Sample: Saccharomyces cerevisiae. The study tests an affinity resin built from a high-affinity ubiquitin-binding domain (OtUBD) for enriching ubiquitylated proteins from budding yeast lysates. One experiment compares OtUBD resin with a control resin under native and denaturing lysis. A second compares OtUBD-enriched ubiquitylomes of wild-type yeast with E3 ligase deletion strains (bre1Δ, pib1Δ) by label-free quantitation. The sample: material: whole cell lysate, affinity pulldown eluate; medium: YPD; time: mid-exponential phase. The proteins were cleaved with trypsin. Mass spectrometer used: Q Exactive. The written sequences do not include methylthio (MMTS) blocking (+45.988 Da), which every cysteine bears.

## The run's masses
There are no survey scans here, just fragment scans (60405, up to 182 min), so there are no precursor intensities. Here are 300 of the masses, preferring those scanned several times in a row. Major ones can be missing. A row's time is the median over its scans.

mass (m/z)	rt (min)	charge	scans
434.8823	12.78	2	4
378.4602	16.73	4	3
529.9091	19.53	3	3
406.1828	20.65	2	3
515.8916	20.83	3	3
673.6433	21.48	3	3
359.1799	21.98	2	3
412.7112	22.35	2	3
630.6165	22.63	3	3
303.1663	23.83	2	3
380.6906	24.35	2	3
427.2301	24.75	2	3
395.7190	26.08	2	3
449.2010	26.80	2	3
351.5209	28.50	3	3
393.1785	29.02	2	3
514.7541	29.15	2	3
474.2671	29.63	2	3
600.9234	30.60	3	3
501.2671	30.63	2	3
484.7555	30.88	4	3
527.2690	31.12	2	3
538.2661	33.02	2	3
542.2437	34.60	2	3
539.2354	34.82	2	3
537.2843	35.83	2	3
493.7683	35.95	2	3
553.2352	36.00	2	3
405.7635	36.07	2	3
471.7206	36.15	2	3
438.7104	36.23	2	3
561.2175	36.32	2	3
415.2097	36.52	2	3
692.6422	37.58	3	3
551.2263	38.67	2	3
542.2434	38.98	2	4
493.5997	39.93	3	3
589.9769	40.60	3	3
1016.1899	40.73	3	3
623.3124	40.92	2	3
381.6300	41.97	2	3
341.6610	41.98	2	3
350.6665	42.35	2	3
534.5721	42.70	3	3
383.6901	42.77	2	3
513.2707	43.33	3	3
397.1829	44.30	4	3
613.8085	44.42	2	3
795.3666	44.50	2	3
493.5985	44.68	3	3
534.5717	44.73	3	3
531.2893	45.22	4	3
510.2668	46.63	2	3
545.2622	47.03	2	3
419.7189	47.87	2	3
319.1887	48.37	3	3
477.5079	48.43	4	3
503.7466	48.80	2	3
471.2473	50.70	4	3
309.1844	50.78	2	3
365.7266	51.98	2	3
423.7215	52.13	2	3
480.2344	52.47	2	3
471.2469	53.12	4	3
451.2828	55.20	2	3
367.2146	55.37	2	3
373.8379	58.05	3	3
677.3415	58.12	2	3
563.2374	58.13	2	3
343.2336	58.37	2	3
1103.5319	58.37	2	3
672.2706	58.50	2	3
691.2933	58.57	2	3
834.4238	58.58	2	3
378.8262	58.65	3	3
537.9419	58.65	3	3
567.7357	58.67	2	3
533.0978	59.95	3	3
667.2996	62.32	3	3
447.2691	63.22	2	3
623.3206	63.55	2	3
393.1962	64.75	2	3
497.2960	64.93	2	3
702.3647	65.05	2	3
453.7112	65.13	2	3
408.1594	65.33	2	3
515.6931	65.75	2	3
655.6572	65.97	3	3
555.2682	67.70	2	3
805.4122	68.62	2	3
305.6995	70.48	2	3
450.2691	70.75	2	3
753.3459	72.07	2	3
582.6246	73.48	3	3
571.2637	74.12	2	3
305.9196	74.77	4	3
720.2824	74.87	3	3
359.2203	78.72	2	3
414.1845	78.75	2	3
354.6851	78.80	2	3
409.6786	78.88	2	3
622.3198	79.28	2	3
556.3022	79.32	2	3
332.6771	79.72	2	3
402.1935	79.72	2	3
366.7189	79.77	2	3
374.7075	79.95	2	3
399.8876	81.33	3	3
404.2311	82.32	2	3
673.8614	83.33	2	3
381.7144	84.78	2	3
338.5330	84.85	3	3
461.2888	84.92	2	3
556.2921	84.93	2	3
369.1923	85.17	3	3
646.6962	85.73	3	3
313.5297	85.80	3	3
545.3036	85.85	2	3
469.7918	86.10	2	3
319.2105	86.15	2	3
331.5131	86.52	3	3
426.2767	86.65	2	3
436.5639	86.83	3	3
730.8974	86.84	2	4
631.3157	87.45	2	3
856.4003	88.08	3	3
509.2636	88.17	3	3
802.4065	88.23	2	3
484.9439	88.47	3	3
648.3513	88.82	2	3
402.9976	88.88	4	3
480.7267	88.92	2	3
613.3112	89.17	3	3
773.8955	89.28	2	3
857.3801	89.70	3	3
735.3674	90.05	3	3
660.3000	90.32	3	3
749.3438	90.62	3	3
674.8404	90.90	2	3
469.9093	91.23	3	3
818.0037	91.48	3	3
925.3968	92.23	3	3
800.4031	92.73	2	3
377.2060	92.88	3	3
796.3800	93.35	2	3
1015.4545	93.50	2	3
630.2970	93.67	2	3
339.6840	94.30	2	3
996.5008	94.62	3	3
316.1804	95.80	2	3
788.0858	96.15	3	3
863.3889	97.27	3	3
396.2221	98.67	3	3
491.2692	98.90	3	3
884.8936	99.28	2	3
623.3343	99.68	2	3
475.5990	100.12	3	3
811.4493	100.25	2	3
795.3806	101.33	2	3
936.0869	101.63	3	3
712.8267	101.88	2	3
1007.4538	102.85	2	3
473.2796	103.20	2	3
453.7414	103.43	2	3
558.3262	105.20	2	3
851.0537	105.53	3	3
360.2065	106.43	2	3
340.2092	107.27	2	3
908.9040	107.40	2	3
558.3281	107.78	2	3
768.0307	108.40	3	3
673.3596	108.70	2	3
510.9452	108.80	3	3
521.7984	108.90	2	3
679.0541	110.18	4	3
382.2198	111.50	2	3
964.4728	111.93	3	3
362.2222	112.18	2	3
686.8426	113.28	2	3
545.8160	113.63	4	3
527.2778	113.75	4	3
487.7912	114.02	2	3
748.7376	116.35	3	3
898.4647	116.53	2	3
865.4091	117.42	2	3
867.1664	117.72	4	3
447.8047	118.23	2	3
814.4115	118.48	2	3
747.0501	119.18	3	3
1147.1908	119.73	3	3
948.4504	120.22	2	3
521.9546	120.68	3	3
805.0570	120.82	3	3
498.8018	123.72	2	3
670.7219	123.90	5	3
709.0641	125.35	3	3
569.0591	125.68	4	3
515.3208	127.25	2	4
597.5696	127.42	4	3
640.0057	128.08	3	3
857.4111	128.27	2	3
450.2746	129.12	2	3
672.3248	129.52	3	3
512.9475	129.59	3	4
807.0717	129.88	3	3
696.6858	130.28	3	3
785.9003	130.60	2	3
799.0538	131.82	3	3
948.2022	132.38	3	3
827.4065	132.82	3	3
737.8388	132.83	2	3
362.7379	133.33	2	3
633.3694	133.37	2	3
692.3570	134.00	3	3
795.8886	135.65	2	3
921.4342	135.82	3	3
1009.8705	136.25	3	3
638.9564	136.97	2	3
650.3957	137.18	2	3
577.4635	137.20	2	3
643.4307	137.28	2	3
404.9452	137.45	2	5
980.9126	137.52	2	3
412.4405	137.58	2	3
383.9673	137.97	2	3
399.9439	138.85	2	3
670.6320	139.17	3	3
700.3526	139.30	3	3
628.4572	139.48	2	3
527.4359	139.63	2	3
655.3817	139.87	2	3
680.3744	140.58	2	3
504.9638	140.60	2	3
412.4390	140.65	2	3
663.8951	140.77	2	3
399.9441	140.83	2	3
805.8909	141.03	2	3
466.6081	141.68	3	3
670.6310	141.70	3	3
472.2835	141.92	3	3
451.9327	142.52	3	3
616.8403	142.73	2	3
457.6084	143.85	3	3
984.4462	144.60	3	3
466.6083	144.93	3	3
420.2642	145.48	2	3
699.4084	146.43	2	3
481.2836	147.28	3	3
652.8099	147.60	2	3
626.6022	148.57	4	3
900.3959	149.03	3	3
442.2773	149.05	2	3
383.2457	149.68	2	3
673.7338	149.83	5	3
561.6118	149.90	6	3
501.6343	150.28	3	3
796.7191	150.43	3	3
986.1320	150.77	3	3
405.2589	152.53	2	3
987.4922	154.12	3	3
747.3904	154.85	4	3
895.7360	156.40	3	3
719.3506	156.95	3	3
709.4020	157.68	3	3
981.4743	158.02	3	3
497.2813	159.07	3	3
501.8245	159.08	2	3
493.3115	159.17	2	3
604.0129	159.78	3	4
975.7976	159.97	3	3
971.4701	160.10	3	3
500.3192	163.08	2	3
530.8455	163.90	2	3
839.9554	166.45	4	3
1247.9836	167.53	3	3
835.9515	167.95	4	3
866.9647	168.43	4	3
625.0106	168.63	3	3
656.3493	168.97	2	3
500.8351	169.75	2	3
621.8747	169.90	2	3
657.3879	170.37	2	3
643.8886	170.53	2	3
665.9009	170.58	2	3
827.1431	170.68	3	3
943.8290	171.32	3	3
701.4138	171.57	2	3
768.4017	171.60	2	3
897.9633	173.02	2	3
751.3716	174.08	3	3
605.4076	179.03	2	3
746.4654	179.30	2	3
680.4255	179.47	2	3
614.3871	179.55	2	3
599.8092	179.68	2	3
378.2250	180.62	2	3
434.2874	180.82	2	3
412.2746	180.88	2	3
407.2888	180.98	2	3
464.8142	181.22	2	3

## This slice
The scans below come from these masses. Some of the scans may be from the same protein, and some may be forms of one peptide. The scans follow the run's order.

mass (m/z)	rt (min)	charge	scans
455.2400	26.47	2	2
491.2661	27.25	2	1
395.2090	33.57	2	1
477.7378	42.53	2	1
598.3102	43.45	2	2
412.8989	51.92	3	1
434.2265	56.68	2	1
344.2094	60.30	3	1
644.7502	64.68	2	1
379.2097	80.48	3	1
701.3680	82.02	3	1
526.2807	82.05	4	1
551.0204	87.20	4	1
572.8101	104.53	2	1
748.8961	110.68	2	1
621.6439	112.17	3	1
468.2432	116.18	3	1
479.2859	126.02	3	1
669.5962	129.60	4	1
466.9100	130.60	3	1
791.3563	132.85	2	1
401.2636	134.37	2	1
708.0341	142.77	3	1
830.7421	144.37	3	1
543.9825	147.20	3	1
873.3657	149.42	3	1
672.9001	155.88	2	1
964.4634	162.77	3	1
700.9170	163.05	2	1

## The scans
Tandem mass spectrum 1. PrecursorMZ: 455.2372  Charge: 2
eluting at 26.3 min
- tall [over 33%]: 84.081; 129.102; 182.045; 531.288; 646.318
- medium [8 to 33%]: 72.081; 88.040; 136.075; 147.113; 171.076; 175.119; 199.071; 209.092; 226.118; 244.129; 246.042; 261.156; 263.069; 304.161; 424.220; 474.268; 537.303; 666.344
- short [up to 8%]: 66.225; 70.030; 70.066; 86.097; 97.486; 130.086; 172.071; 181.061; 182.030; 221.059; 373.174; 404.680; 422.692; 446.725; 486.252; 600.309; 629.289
Fragment annotation:
147.113: y1 +K
261.156: y2 +N
424.220: y3 +Y
537.303: y4 +I
666.344: y5 +E
244.129: b2 +DK
373.174: b3 +E
486.252: b4 +I
129.102: y1-H2O
130.086: y1-NH3
226.118: b2-H2O
88.040: a1
446.725: p-NH3^2
84.081: Imm-K-NH3
86.097: Imm-L/I
136.075: Imm-Y
Putative peptide: DKEIYNK, high, 99%

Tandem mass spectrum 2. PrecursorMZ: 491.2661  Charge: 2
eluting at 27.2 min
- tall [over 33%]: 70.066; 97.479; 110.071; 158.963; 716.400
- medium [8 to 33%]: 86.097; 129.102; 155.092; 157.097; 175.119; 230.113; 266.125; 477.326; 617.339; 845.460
Fragment annotation:
175.119: y1 +R
617.339: y6
716.400: y7 +V
266.125: b2 +HQ
129.102: VG-CO internal
157.097: VG internal
86.097: Imm-L/I
110.071: Imm-H
Putative peptide: HQVGAINSR, fairly high, 90%

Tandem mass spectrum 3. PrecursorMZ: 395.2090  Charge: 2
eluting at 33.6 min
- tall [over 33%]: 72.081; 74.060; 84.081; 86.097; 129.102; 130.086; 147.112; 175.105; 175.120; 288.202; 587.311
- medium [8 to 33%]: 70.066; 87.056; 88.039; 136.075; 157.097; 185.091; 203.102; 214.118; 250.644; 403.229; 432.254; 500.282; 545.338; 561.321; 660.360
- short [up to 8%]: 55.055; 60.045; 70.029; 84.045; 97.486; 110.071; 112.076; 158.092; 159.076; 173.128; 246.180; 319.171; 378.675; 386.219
Fragment annotation:
175.120: y1 +R
288.202: y2 +I
403.229: y3 +D
500.282: y4 +P
250.644: y4^2
587.311: y5 +S
203.102: b2 +TT
158.092: y1-NH3
185.091: b2-H2O
74.060: a1
175.105: a2
60.045: Imm-S
70.066: Imm-P
86.097: Imm-L/I
88.039: Imm-D
Putative peptide: TTSPDIR, high, 99%

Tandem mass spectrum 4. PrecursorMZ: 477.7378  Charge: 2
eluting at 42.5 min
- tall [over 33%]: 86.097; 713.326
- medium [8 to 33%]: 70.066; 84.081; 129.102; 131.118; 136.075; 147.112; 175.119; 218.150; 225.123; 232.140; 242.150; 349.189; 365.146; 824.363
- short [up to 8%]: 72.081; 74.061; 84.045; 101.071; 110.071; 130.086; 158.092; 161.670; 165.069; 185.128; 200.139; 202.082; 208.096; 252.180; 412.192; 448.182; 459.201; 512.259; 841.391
Fragment annotation:
147.112: y1 +K
218.150: y2 +A
349.189: y3 +M
512.259: y4 +Y
713.326: y6 +SN
841.391: y7 +Q
242.150: b2 +LQ
129.102: y1-H2O
130.086: y1-NH3
200.139: y2-H2O
824.363: y7-NH3
412.192: y7-H2O^2
225.123: b2-NH3
202.082: SN internal
365.146: SNY internal
84.045: Imm-Q-NH3
84.081: Imm-K-NH3
86.097: Imm-L/I
101.071: Imm-Q
136.075: Imm-Y
Putative peptide: LQSNYMAK, high, 99%

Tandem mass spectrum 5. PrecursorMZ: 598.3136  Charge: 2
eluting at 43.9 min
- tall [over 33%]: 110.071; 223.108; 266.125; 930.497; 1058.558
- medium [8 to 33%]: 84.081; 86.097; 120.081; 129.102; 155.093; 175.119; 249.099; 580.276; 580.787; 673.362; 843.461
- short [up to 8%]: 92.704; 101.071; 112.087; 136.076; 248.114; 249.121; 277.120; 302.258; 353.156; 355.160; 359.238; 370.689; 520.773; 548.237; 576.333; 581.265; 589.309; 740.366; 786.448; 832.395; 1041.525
Fragment annotation:
175.119: y1 +R
359.238: y3 +AL
673.362: y6 +GQE
786.448: y7 +I
843.461: y8 +G
930.497: y9 +S
1058.558: y10 +Q
266.125: b2 +HQ
353.156: b3 +S
580.276: b6 +GIG
1041.525: y10-NH3
520.773: y10-H2O^2
248.114: b2-H2O
249.099: b2-NH3
589.309: p-H2O^2
86.097: Imm-L/I
101.071: Imm-Q
110.071: Imm-H
112.087: Imm-R-NH3
Putative peptide: HQSGIGQEALR, high, 99%

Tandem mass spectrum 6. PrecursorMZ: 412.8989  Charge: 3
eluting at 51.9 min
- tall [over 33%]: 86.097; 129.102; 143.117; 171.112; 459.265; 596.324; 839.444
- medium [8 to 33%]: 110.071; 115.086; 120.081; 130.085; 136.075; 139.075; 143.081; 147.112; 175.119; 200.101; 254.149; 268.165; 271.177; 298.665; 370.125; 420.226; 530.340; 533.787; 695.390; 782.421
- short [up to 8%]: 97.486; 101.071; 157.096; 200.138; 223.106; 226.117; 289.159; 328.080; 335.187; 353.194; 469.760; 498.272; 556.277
Fragment annotation:
175.119: y1 +R
289.159: y2 +N
459.265: y4 +GI
596.324: y5 +H
298.665: y5^2
695.390: y6 +V
782.421: y7 +S
839.444: y8 +G
420.226: y8^2
469.760: y9^2 +V
498.272: y10^2 +G
533.787: y11^2 +A
171.112: b2 +VA
143.117: a2
115.086: AA-CO internal
129.102: GV-CO internal
143.081: AA internal
157.096: GV internal
200.101: AAG internal
86.097: Imm-L/I
110.071: Imm-H
Putative peptide: VAAGVGSVHGINR, high, 99%

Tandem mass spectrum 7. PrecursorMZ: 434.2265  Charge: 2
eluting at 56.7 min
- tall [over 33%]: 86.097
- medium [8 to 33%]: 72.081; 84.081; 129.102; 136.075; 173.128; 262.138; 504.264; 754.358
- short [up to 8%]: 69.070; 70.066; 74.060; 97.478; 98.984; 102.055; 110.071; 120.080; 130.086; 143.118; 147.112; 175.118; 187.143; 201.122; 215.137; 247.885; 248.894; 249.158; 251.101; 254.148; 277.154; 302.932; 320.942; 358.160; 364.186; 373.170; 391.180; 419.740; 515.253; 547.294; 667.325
Fragment annotation:
147.112: y1 +K
262.138: y2 +D
391.180: y3 +E
504.264: y4 +L
667.325: y5 +Y
754.358: y6 +S
201.122: b2 +IS
364.186: b3 +Y
129.102: y1-H2O
130.086: y1-NH3
373.170: y3-H2O
173.128: a2
249.158: YL-CO internal
251.101: SY internal
277.154: YL internal
358.160: LED internal
84.081: Imm-K-NH3
86.097: Imm-L/I
102.055: Imm-E
136.075: Imm-Y
Putative peptide: ISYLEDK, high, 99%

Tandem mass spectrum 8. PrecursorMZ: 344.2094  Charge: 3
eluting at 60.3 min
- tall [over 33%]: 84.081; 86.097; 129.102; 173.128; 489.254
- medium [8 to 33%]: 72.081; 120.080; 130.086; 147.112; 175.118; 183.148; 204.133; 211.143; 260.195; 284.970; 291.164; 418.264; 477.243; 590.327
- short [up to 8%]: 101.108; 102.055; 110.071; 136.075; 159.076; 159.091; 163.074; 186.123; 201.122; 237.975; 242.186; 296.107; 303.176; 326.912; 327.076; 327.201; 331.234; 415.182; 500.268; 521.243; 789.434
Fragment annotation:
147.112: y1 +K
260.195: y2 +L
331.234: y3 +A
418.264: y4 +S
789.434: y7 +EEL
242.186: b2 +IK
500.268: b4 +EE
129.102: y1-H2O
130.086: y1-NH3
201.122: y4-NH3^2
84.081: Imm-K-NH3
86.097: Imm-L/I
101.108: Imm-K
102.055: Imm-E
Putative peptide: IKEELSALK, high, 99%

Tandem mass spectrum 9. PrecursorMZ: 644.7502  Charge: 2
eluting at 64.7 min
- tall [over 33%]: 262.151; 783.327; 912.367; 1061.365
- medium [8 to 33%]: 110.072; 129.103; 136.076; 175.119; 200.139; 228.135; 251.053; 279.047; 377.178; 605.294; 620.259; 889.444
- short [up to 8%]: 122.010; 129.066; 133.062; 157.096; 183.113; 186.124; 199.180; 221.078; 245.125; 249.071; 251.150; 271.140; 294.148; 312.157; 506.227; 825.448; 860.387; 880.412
Fragment annotation:
175.119: y1 +R
262.151: y2 +S
377.178: y3 +D
506.227: y4 +E
620.259: y5 +N
783.327: y6 +Y
912.367: y7 +E
1061.365: y8 +C
129.066: b2 +AG
228.135: b3 +V
245.125: y2-NH3
200.139: a3
129.103: GV-CO internal
157.096: GV internal
221.078: VC-CO internal
249.071: VC internal
251.053: CE-CO internal
279.047: CE internal
136.076: Imm-Y
Putative peptide: AGVCEYNEDSR, high, 99%

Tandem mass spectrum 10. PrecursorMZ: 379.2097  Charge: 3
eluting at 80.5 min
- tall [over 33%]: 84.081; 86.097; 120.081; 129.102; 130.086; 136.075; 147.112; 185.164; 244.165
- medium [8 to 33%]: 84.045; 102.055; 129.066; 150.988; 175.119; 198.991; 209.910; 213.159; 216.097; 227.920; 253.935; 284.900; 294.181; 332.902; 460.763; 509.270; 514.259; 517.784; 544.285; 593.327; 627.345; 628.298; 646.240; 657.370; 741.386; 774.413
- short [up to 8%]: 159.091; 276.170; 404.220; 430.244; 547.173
Fragment annotation:
147.112: y1 +K
294.181: y2 +F
404.220: y6^2
460.763: y7^2 +I
517.784: y8^2 +N
216.097: b2 +TN
129.102: y1-H2O
130.086: y1-NH3
276.170: y2-H2O
509.270: y8-NH3^2
514.259: IRDE internal
84.045: Imm-E-H2O
84.081: Imm-K-NH3
86.097: Imm-L/I
102.055: Imm-E
120.081: Imm-F
Putative peptide: TNIRDEIFK, high, 99%

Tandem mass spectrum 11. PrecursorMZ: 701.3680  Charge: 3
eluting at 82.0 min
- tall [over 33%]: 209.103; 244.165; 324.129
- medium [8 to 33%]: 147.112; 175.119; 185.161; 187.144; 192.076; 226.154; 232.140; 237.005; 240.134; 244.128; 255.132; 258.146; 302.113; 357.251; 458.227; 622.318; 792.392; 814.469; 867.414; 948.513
Fragment annotation:
147.112: y1 +K
244.165: y2 +P
357.251: y3 +L
814.469: y7
209.103: b2 +AH
324.129: b3 +D
226.154: y2-H2O
240.134: GSL-H2O internal
244.128: DK internal
258.146: GSL internal
458.227: EVTQ internal
Putative peptide: AHDVGSLDKDHIEVTQLPK, fairly high, 90%

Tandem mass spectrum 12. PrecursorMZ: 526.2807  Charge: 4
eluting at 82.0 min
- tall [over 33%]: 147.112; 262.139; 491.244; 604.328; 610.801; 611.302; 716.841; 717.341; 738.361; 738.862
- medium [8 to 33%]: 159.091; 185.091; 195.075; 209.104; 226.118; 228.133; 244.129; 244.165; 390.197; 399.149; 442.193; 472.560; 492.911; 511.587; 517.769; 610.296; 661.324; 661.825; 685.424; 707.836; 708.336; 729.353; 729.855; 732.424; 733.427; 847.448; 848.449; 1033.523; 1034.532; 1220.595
Same neutral mass as scan 11, at another charge and at about the same time. Shared peaks include scan 11's b2, y1 and y2.
Fragment annotation:
147.112: y1 +K
244.165: y2 +P
685.424: y6
209.104: b2 +AH
Putative peptide: AHDVGSLDKDHIEVTQLPK, low, 60%

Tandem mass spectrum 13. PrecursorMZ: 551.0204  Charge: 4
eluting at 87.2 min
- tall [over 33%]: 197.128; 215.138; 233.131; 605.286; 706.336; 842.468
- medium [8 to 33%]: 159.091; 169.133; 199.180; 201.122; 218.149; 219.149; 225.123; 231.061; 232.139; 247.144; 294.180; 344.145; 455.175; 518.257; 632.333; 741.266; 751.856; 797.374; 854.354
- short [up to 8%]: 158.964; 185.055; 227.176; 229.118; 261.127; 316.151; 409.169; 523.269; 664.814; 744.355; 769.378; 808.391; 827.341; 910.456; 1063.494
Fragment annotation:
218.149: y2 +AK
518.257: y5 +GNE
605.286: y6 +S
706.336: y7 +T
1063.494: y10 +DEI
664.814: y12^2 +HK
751.856: y14^2 +SS
808.391: y15^2 +L
201.122: y2-NH3
225.123: b2-H2O
455.175: b4-H2O
215.138: a2
344.145: IDD internal
Putative peptide: EIDDLLSSHKDEITSGNEAK, fairly high, 90%

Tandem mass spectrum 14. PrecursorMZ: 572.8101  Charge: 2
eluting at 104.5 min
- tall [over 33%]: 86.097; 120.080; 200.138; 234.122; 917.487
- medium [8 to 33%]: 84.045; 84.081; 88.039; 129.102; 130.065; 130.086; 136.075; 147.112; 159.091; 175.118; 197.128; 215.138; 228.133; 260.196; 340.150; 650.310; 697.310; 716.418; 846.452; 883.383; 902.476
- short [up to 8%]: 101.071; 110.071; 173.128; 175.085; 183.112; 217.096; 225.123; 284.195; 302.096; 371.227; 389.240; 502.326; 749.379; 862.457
Fragment annotation:
147.112: y1 +K
260.196: y2 +I
389.240: y3 +E
502.326: y4 +I
716.418: y6 +DV
902.476: y8 +DA
129.102: y1-H2O
130.086: y1-NH3
371.227: y3-H2O
225.123: b2-H2O
340.150: b3-H2O
215.138: a2
302.096: DAD internal
84.045: Imm-E-H2O
84.081: Imm-K-NH3
86.097: Imm-L/I
88.039: Imm-D
Putative peptide: ELDADVIEIK, high, 99%

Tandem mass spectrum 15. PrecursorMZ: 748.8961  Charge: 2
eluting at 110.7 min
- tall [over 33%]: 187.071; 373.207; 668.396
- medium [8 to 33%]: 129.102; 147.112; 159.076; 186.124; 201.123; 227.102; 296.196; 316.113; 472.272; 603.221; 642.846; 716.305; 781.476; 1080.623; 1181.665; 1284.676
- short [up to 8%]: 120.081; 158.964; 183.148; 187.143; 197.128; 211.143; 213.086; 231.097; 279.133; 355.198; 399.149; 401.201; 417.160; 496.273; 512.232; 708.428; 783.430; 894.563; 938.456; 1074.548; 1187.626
Fragment annotation:
147.112: y1 +K
373.207: y3 +PE
472.272: y4 +V
668.396: y6 +PV
781.476: y7 +L
894.563: y8 +L
1080.623: y10 +GE
1181.665: y11 +T
187.071: b2 +DA
316.113: b3 +E
417.160: b4 +T
603.221: b6 +GE
716.305: b7 +L
129.102: y1-H2O
355.198: y3-H2O
399.149: b4-H2O
159.076: a2
183.148: LP-CO internal
197.128: PV internal
211.143: LP internal
213.086: ET-H2O internal
227.102: PE internal
231.097: ET internal
296.196: PVV internal
401.201: TGEL internal
Putative peptide: DAETGELLPVVPEK, high, 99%

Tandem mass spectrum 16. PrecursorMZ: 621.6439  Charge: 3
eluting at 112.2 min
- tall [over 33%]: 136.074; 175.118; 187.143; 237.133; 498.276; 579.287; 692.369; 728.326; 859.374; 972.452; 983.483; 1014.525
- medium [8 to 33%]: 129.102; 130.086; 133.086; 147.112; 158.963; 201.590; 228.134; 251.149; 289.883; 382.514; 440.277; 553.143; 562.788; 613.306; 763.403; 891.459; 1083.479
Fragment annotation:
175.118: y1 +R
498.276: y4 +SHV
613.306: y5 +D
728.326: y6 +D
859.374: y7 +M
972.452: y8 +L
237.133: b2 +VH
579.287: b5 +VEN
692.369: b6 +L
763.403: b7 +A
891.459: b8 +Q
1083.479: y9-NH3
228.134: NL internal
Putative peptide: VHVENLAQLMDDSHVR, high, 99%

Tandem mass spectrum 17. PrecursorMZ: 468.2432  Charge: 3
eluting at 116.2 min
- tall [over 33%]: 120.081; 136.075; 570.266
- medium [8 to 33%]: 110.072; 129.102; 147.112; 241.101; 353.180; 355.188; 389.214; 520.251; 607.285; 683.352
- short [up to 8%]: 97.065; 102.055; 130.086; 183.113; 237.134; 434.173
Fragment annotation:
147.112: y1 +K
389.214: y4 +GNA
520.251: y5 +M
607.285: y6 +S
237.134: b2 +HV
570.266: b5 +GFE
683.352: b6 +L
129.102: y1-H2O
130.086: y1-NH3
102.055: Imm-E
110.072: Imm-H
120.081: Imm-F
Putative peptide: HVGFELLSMGNAK, high, 99%

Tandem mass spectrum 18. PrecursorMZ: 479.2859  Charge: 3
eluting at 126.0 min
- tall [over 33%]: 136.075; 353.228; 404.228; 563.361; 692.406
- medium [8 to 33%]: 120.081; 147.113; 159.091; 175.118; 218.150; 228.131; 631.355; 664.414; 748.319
Fragment annotation:
147.113: y1 +K
218.150: y2 +A
404.228: y3 +W
631.355: y5 +NI
353.228: b3 +RPV
563.361: b5 +PL
692.406: b6 +E
664.414: a6
159.091: Imm-W
Putative peptide: RPVPLEINIWAK, high, 99%

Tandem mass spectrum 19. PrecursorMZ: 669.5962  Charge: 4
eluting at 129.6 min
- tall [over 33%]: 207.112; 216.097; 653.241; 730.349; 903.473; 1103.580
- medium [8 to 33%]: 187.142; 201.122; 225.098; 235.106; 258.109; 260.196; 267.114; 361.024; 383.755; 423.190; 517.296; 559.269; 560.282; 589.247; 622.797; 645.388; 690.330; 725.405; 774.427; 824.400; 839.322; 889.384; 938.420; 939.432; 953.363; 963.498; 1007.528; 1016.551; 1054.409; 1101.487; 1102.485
Fragment annotation:
260.196: y2 +LK
517.296: y4 +EQ
645.388: y5 +K
774.427: y6 +E
903.473: y7 +E
1016.551: y8 +I
1103.580: y9 +S
216.097: b2 +SQ
690.330: b6
559.269: b10^2
730.349: b13^2 +LND
201.122: LS internal
225.098: SH internal
258.109: EQ internal
Putative peptide: SQLSHHLQDALNDLSIEEKEQLK, high, 99%

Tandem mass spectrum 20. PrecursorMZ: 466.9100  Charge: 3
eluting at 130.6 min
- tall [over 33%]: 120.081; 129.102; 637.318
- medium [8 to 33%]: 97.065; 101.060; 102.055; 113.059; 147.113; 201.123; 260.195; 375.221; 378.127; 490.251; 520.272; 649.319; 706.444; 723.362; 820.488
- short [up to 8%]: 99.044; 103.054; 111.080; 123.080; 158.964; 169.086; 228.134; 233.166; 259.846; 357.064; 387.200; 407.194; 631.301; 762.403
Fragment annotation:
147.113: y1 +K
260.195: y2 +L
375.221: y3 +D
490.251: y4 +D
637.318: y5 +F
407.194: b3 +KYD
520.272: b4 +I
649.319: b5 +E
762.403: b6 +I
129.102: y1-H2O
631.301: b5-H2O
378.127: FDD internal
102.055: Imm-E
120.081: Imm-F
Putative peptide: KYDIEIFDDLK, high, 99%

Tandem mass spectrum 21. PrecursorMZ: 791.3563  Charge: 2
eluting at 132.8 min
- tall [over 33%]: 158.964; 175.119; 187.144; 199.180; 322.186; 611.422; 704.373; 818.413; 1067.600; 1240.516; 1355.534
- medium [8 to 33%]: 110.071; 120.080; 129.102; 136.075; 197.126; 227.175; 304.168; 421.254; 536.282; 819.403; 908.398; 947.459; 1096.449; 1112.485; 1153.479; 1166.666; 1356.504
Fragment annotation:
175.119: y1 +R
322.186: y2 +F
421.254: y3 +V
536.282: y4 +D
704.373: y6 +PA
818.413: y7 +N
947.459: y8 +E
1096.449: y9 +C
1153.479: y10 +G
1240.516: y11 +S
1355.534: y12 +D
227.175: b2 +LL
199.180: a2
120.080: Imm-F
Putative peptide: LLDSGCENPADVFR, high, 99%

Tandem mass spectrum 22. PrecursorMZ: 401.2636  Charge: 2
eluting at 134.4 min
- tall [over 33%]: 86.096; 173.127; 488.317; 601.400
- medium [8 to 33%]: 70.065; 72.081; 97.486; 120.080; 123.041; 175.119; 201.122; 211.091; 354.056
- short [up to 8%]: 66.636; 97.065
Fragment annotation:
175.119: y1 +R
488.317: y4 +SLL
601.400: y5 +L
201.122: b2 +SL
173.127: a2
86.096: Imm-L/I
Putative peptide: SLLSLLR, fairly high, 90%

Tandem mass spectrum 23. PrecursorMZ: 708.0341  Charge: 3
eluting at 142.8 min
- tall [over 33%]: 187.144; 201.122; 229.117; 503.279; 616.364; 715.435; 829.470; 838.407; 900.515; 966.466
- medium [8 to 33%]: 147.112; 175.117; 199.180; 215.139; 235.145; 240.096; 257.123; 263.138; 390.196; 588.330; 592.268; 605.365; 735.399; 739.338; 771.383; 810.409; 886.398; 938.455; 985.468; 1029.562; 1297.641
Fragment annotation: none
Putative peptide: not identified

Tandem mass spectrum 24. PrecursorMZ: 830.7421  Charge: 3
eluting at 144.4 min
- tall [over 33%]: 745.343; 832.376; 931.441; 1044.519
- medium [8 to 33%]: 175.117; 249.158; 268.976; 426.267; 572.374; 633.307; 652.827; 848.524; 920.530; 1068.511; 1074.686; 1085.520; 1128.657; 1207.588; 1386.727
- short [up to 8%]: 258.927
Fragment annotation:
175.117: y1 +R
745.343: y6
832.376: y7 +S
931.441: y8 +V
1044.519: y9 +L
1207.588: y10 +Y
633.307: b12-H2O^2
1085.520: b20-NH3^2
Putative peptide: QLLHSAVGLCNTYLVSPEQSER, fairly high, 90%

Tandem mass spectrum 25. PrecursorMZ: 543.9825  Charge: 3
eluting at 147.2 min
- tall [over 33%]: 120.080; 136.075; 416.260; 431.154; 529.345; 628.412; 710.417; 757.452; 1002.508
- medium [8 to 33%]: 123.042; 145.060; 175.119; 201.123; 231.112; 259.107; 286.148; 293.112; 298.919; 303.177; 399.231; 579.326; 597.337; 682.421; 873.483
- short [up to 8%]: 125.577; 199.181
Fragment annotation:
175.119: y1 +R
303.177: y2 +Q
416.260: y3 +I
529.345: y4 +L
628.412: y5 +V
757.452: y6 +E
286.148: b2 +ER
399.231: b3 +L
597.337: b5 +PT
710.417: b6 +L
873.483: b7 +Y
1002.508: b8 +E
579.326: b5-H2O
682.421: a6
293.112: YE internal
136.075: Imm-Y
Putative peptide: ERLPTLYEVLIQR, high, 99%

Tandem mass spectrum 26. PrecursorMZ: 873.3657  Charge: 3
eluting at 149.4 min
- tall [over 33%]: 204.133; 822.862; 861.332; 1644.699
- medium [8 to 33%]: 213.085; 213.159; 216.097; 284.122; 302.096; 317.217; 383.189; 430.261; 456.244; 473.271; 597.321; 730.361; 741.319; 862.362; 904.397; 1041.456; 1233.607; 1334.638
Fragment annotation:
204.133: y2 +GK
317.217: y3 +L
904.397: y7
1041.456: y8 +H
1644.699: y13
822.862: y13^2
216.097: b2 +TN
302.096: DEG internal
741.319: PVDEYH internal
Putative peptide: TNDDNDEGIPVDEYHFCQYLGK, fairly high, 90%

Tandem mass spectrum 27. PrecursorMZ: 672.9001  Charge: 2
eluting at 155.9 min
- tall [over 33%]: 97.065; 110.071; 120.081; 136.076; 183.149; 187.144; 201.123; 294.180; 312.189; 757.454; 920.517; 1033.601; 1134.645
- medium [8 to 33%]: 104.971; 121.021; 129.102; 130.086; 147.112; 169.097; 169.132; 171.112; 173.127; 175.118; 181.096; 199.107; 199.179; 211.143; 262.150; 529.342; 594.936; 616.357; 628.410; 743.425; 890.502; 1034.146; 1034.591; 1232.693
Relative to scan 25, this peptide measures about 285.14 Da lighter. Recurring here: that scan's y1, y4, y5 and y6. Moved by the same mass: scan 25's b5 to 312.189 (b3 here).
Fragment annotation:
175.118: y1 +R
529.342: y4 +LIQ
628.410: y5 +V
757.454: y6 +E
920.517: y7 +Y
1033.601: y8 +L
1134.645: y9 +T
616.357: y10^2 +P
211.143: b2 +LP
312.189: b3 +T
294.180: b3-H2O
183.149: a2
171.112: PT-CO internal
181.096: PT-H2O internal
199.107: PT internal
136.076: Imm-Y
Putative peptide: LPTLYEVLIQR, high, 99%

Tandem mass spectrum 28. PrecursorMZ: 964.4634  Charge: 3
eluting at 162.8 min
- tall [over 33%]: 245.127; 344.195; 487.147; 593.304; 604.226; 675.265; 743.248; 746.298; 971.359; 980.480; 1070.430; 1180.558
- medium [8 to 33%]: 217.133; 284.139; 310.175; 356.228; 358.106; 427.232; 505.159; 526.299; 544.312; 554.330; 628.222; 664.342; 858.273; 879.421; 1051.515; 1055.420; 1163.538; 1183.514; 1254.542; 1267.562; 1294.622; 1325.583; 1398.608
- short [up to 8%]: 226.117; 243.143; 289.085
Fragment annotation: none
Putative peptide: no peptide assigned

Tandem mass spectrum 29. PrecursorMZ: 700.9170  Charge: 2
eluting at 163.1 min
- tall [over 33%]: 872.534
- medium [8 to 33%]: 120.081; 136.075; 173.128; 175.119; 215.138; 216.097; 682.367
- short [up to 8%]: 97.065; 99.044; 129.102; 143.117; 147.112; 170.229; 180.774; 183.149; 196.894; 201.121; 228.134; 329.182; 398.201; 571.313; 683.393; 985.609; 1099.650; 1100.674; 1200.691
Fragment annotation:
175.119: y1 +R
872.534: y7
985.609: y8 +L
1099.650: y9 +N
1200.691: y10 +T
201.121: b2 +SL
398.201: b4-H2O
173.128: a2
215.138: LT internal
216.097: TN internal
228.134: NL internal
120.081: Imm-F
Putative peptide: SLTNLPLNLLFR, fairly high, 90%

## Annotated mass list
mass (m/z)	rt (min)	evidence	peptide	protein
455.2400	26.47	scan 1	DKEIYNK	RPN13
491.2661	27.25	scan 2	HQVGAINSR	RIF1
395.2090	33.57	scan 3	TTSPDIR	HRD1
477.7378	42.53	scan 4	LQSNYMAK	CWH43
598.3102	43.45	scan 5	HQSGIGQEALR	RAX1
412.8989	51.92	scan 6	VAAGVGSVHGINR	COY1
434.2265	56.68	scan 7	ISYLEDK	COY1
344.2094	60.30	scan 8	IKEELSALK	COY1
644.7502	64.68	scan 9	AGVCEYNEDSR	RPN13
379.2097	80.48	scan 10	TNIRDEIFK	SKI2
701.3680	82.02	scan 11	AHDVGSLDKDHIEVTQLPK	DSL1
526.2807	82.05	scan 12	AHDVGSLDKDHIEVTQLPK (uncertain)	DSL1, if the peptide is right
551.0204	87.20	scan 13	EIDDLLSSHKDEITSGNEAK	SRP101
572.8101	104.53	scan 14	ELDADVIEIK	COY1
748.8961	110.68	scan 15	DAETGELLPVVPEK	TPO4
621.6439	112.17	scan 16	VHVENLAQLMDDSHVR	SRP101
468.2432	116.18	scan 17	HVGFELLSMGNAK	SRP72
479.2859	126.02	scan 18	RPVPLEINIWAK	SKI2
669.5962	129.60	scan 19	SQLSHHLQDALNDLSIEEKEQLK	SAP155
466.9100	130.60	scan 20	KYDIEIFDDLK	RAX1
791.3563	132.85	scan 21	LLDSGCENPADVFR	SRP72
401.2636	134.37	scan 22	SLLSLLR	RIF1
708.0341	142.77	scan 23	unlabelled	-
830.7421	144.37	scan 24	QLLHSAVGLCNTYLVSPEQSER	RAX1
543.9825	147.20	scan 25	ERLPTLYEVLIQR	RAX1
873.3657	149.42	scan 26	TNDDNDEGIPVDEYHFCQYLGK	EXG1
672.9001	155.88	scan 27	LPTLYEVLIQR	RAX1
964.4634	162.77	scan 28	unlabelled	-
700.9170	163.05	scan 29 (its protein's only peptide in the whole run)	SLTNLPLNLLFR	MFB1 (rests on one peptide)

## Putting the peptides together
- Scans 1 and 9: 2 peptides of 26S proteasome regulatory subunit RPN13 (RPN13, O13563). These scans cover residues 12-22 and 118-124 of its 156 residues.
- Scans 2 and 22: 2 peptides of Telomere length regulator protein RIF1 (RIF1, P29539). These scans cover residues 593-599 and 1650-1658 of its 1916 residues.
- Scans 5, 20, 24, 25 and 27: 5 peptides of Bud site selection protein RAX1 (RAX1, Q08760). These scans cover residues 20-32, 141-151, 179-200 and 222-232 of its 435 residues.
- Scans 6, 7, 8 and 14: 4 peptides of Protein CASP (COY1, P34237). These scans cover residues 24-33, 127-133, 345-353 and 667-679 of its 679 residues.
- Scans 10 and 18: 2 peptides of Antiviral helicase SKI2 (SKI2, P35207). These scans cover residues 504-515 and 1040-1048 of its 1287 residues.
- Scans 13 and 16: 2 peptides of Signal recognition particle receptor subunit alpha homolog (SRP101, P32916). These scans cover residues 265-284 and 446-461 of its 621 residues.
- Scans 17 and 21: 2 peptides of Signal recognition particle subunit SRP72 (SRP72, P38688). These scans cover residues 32-45 and 467-479 of its 640 residues.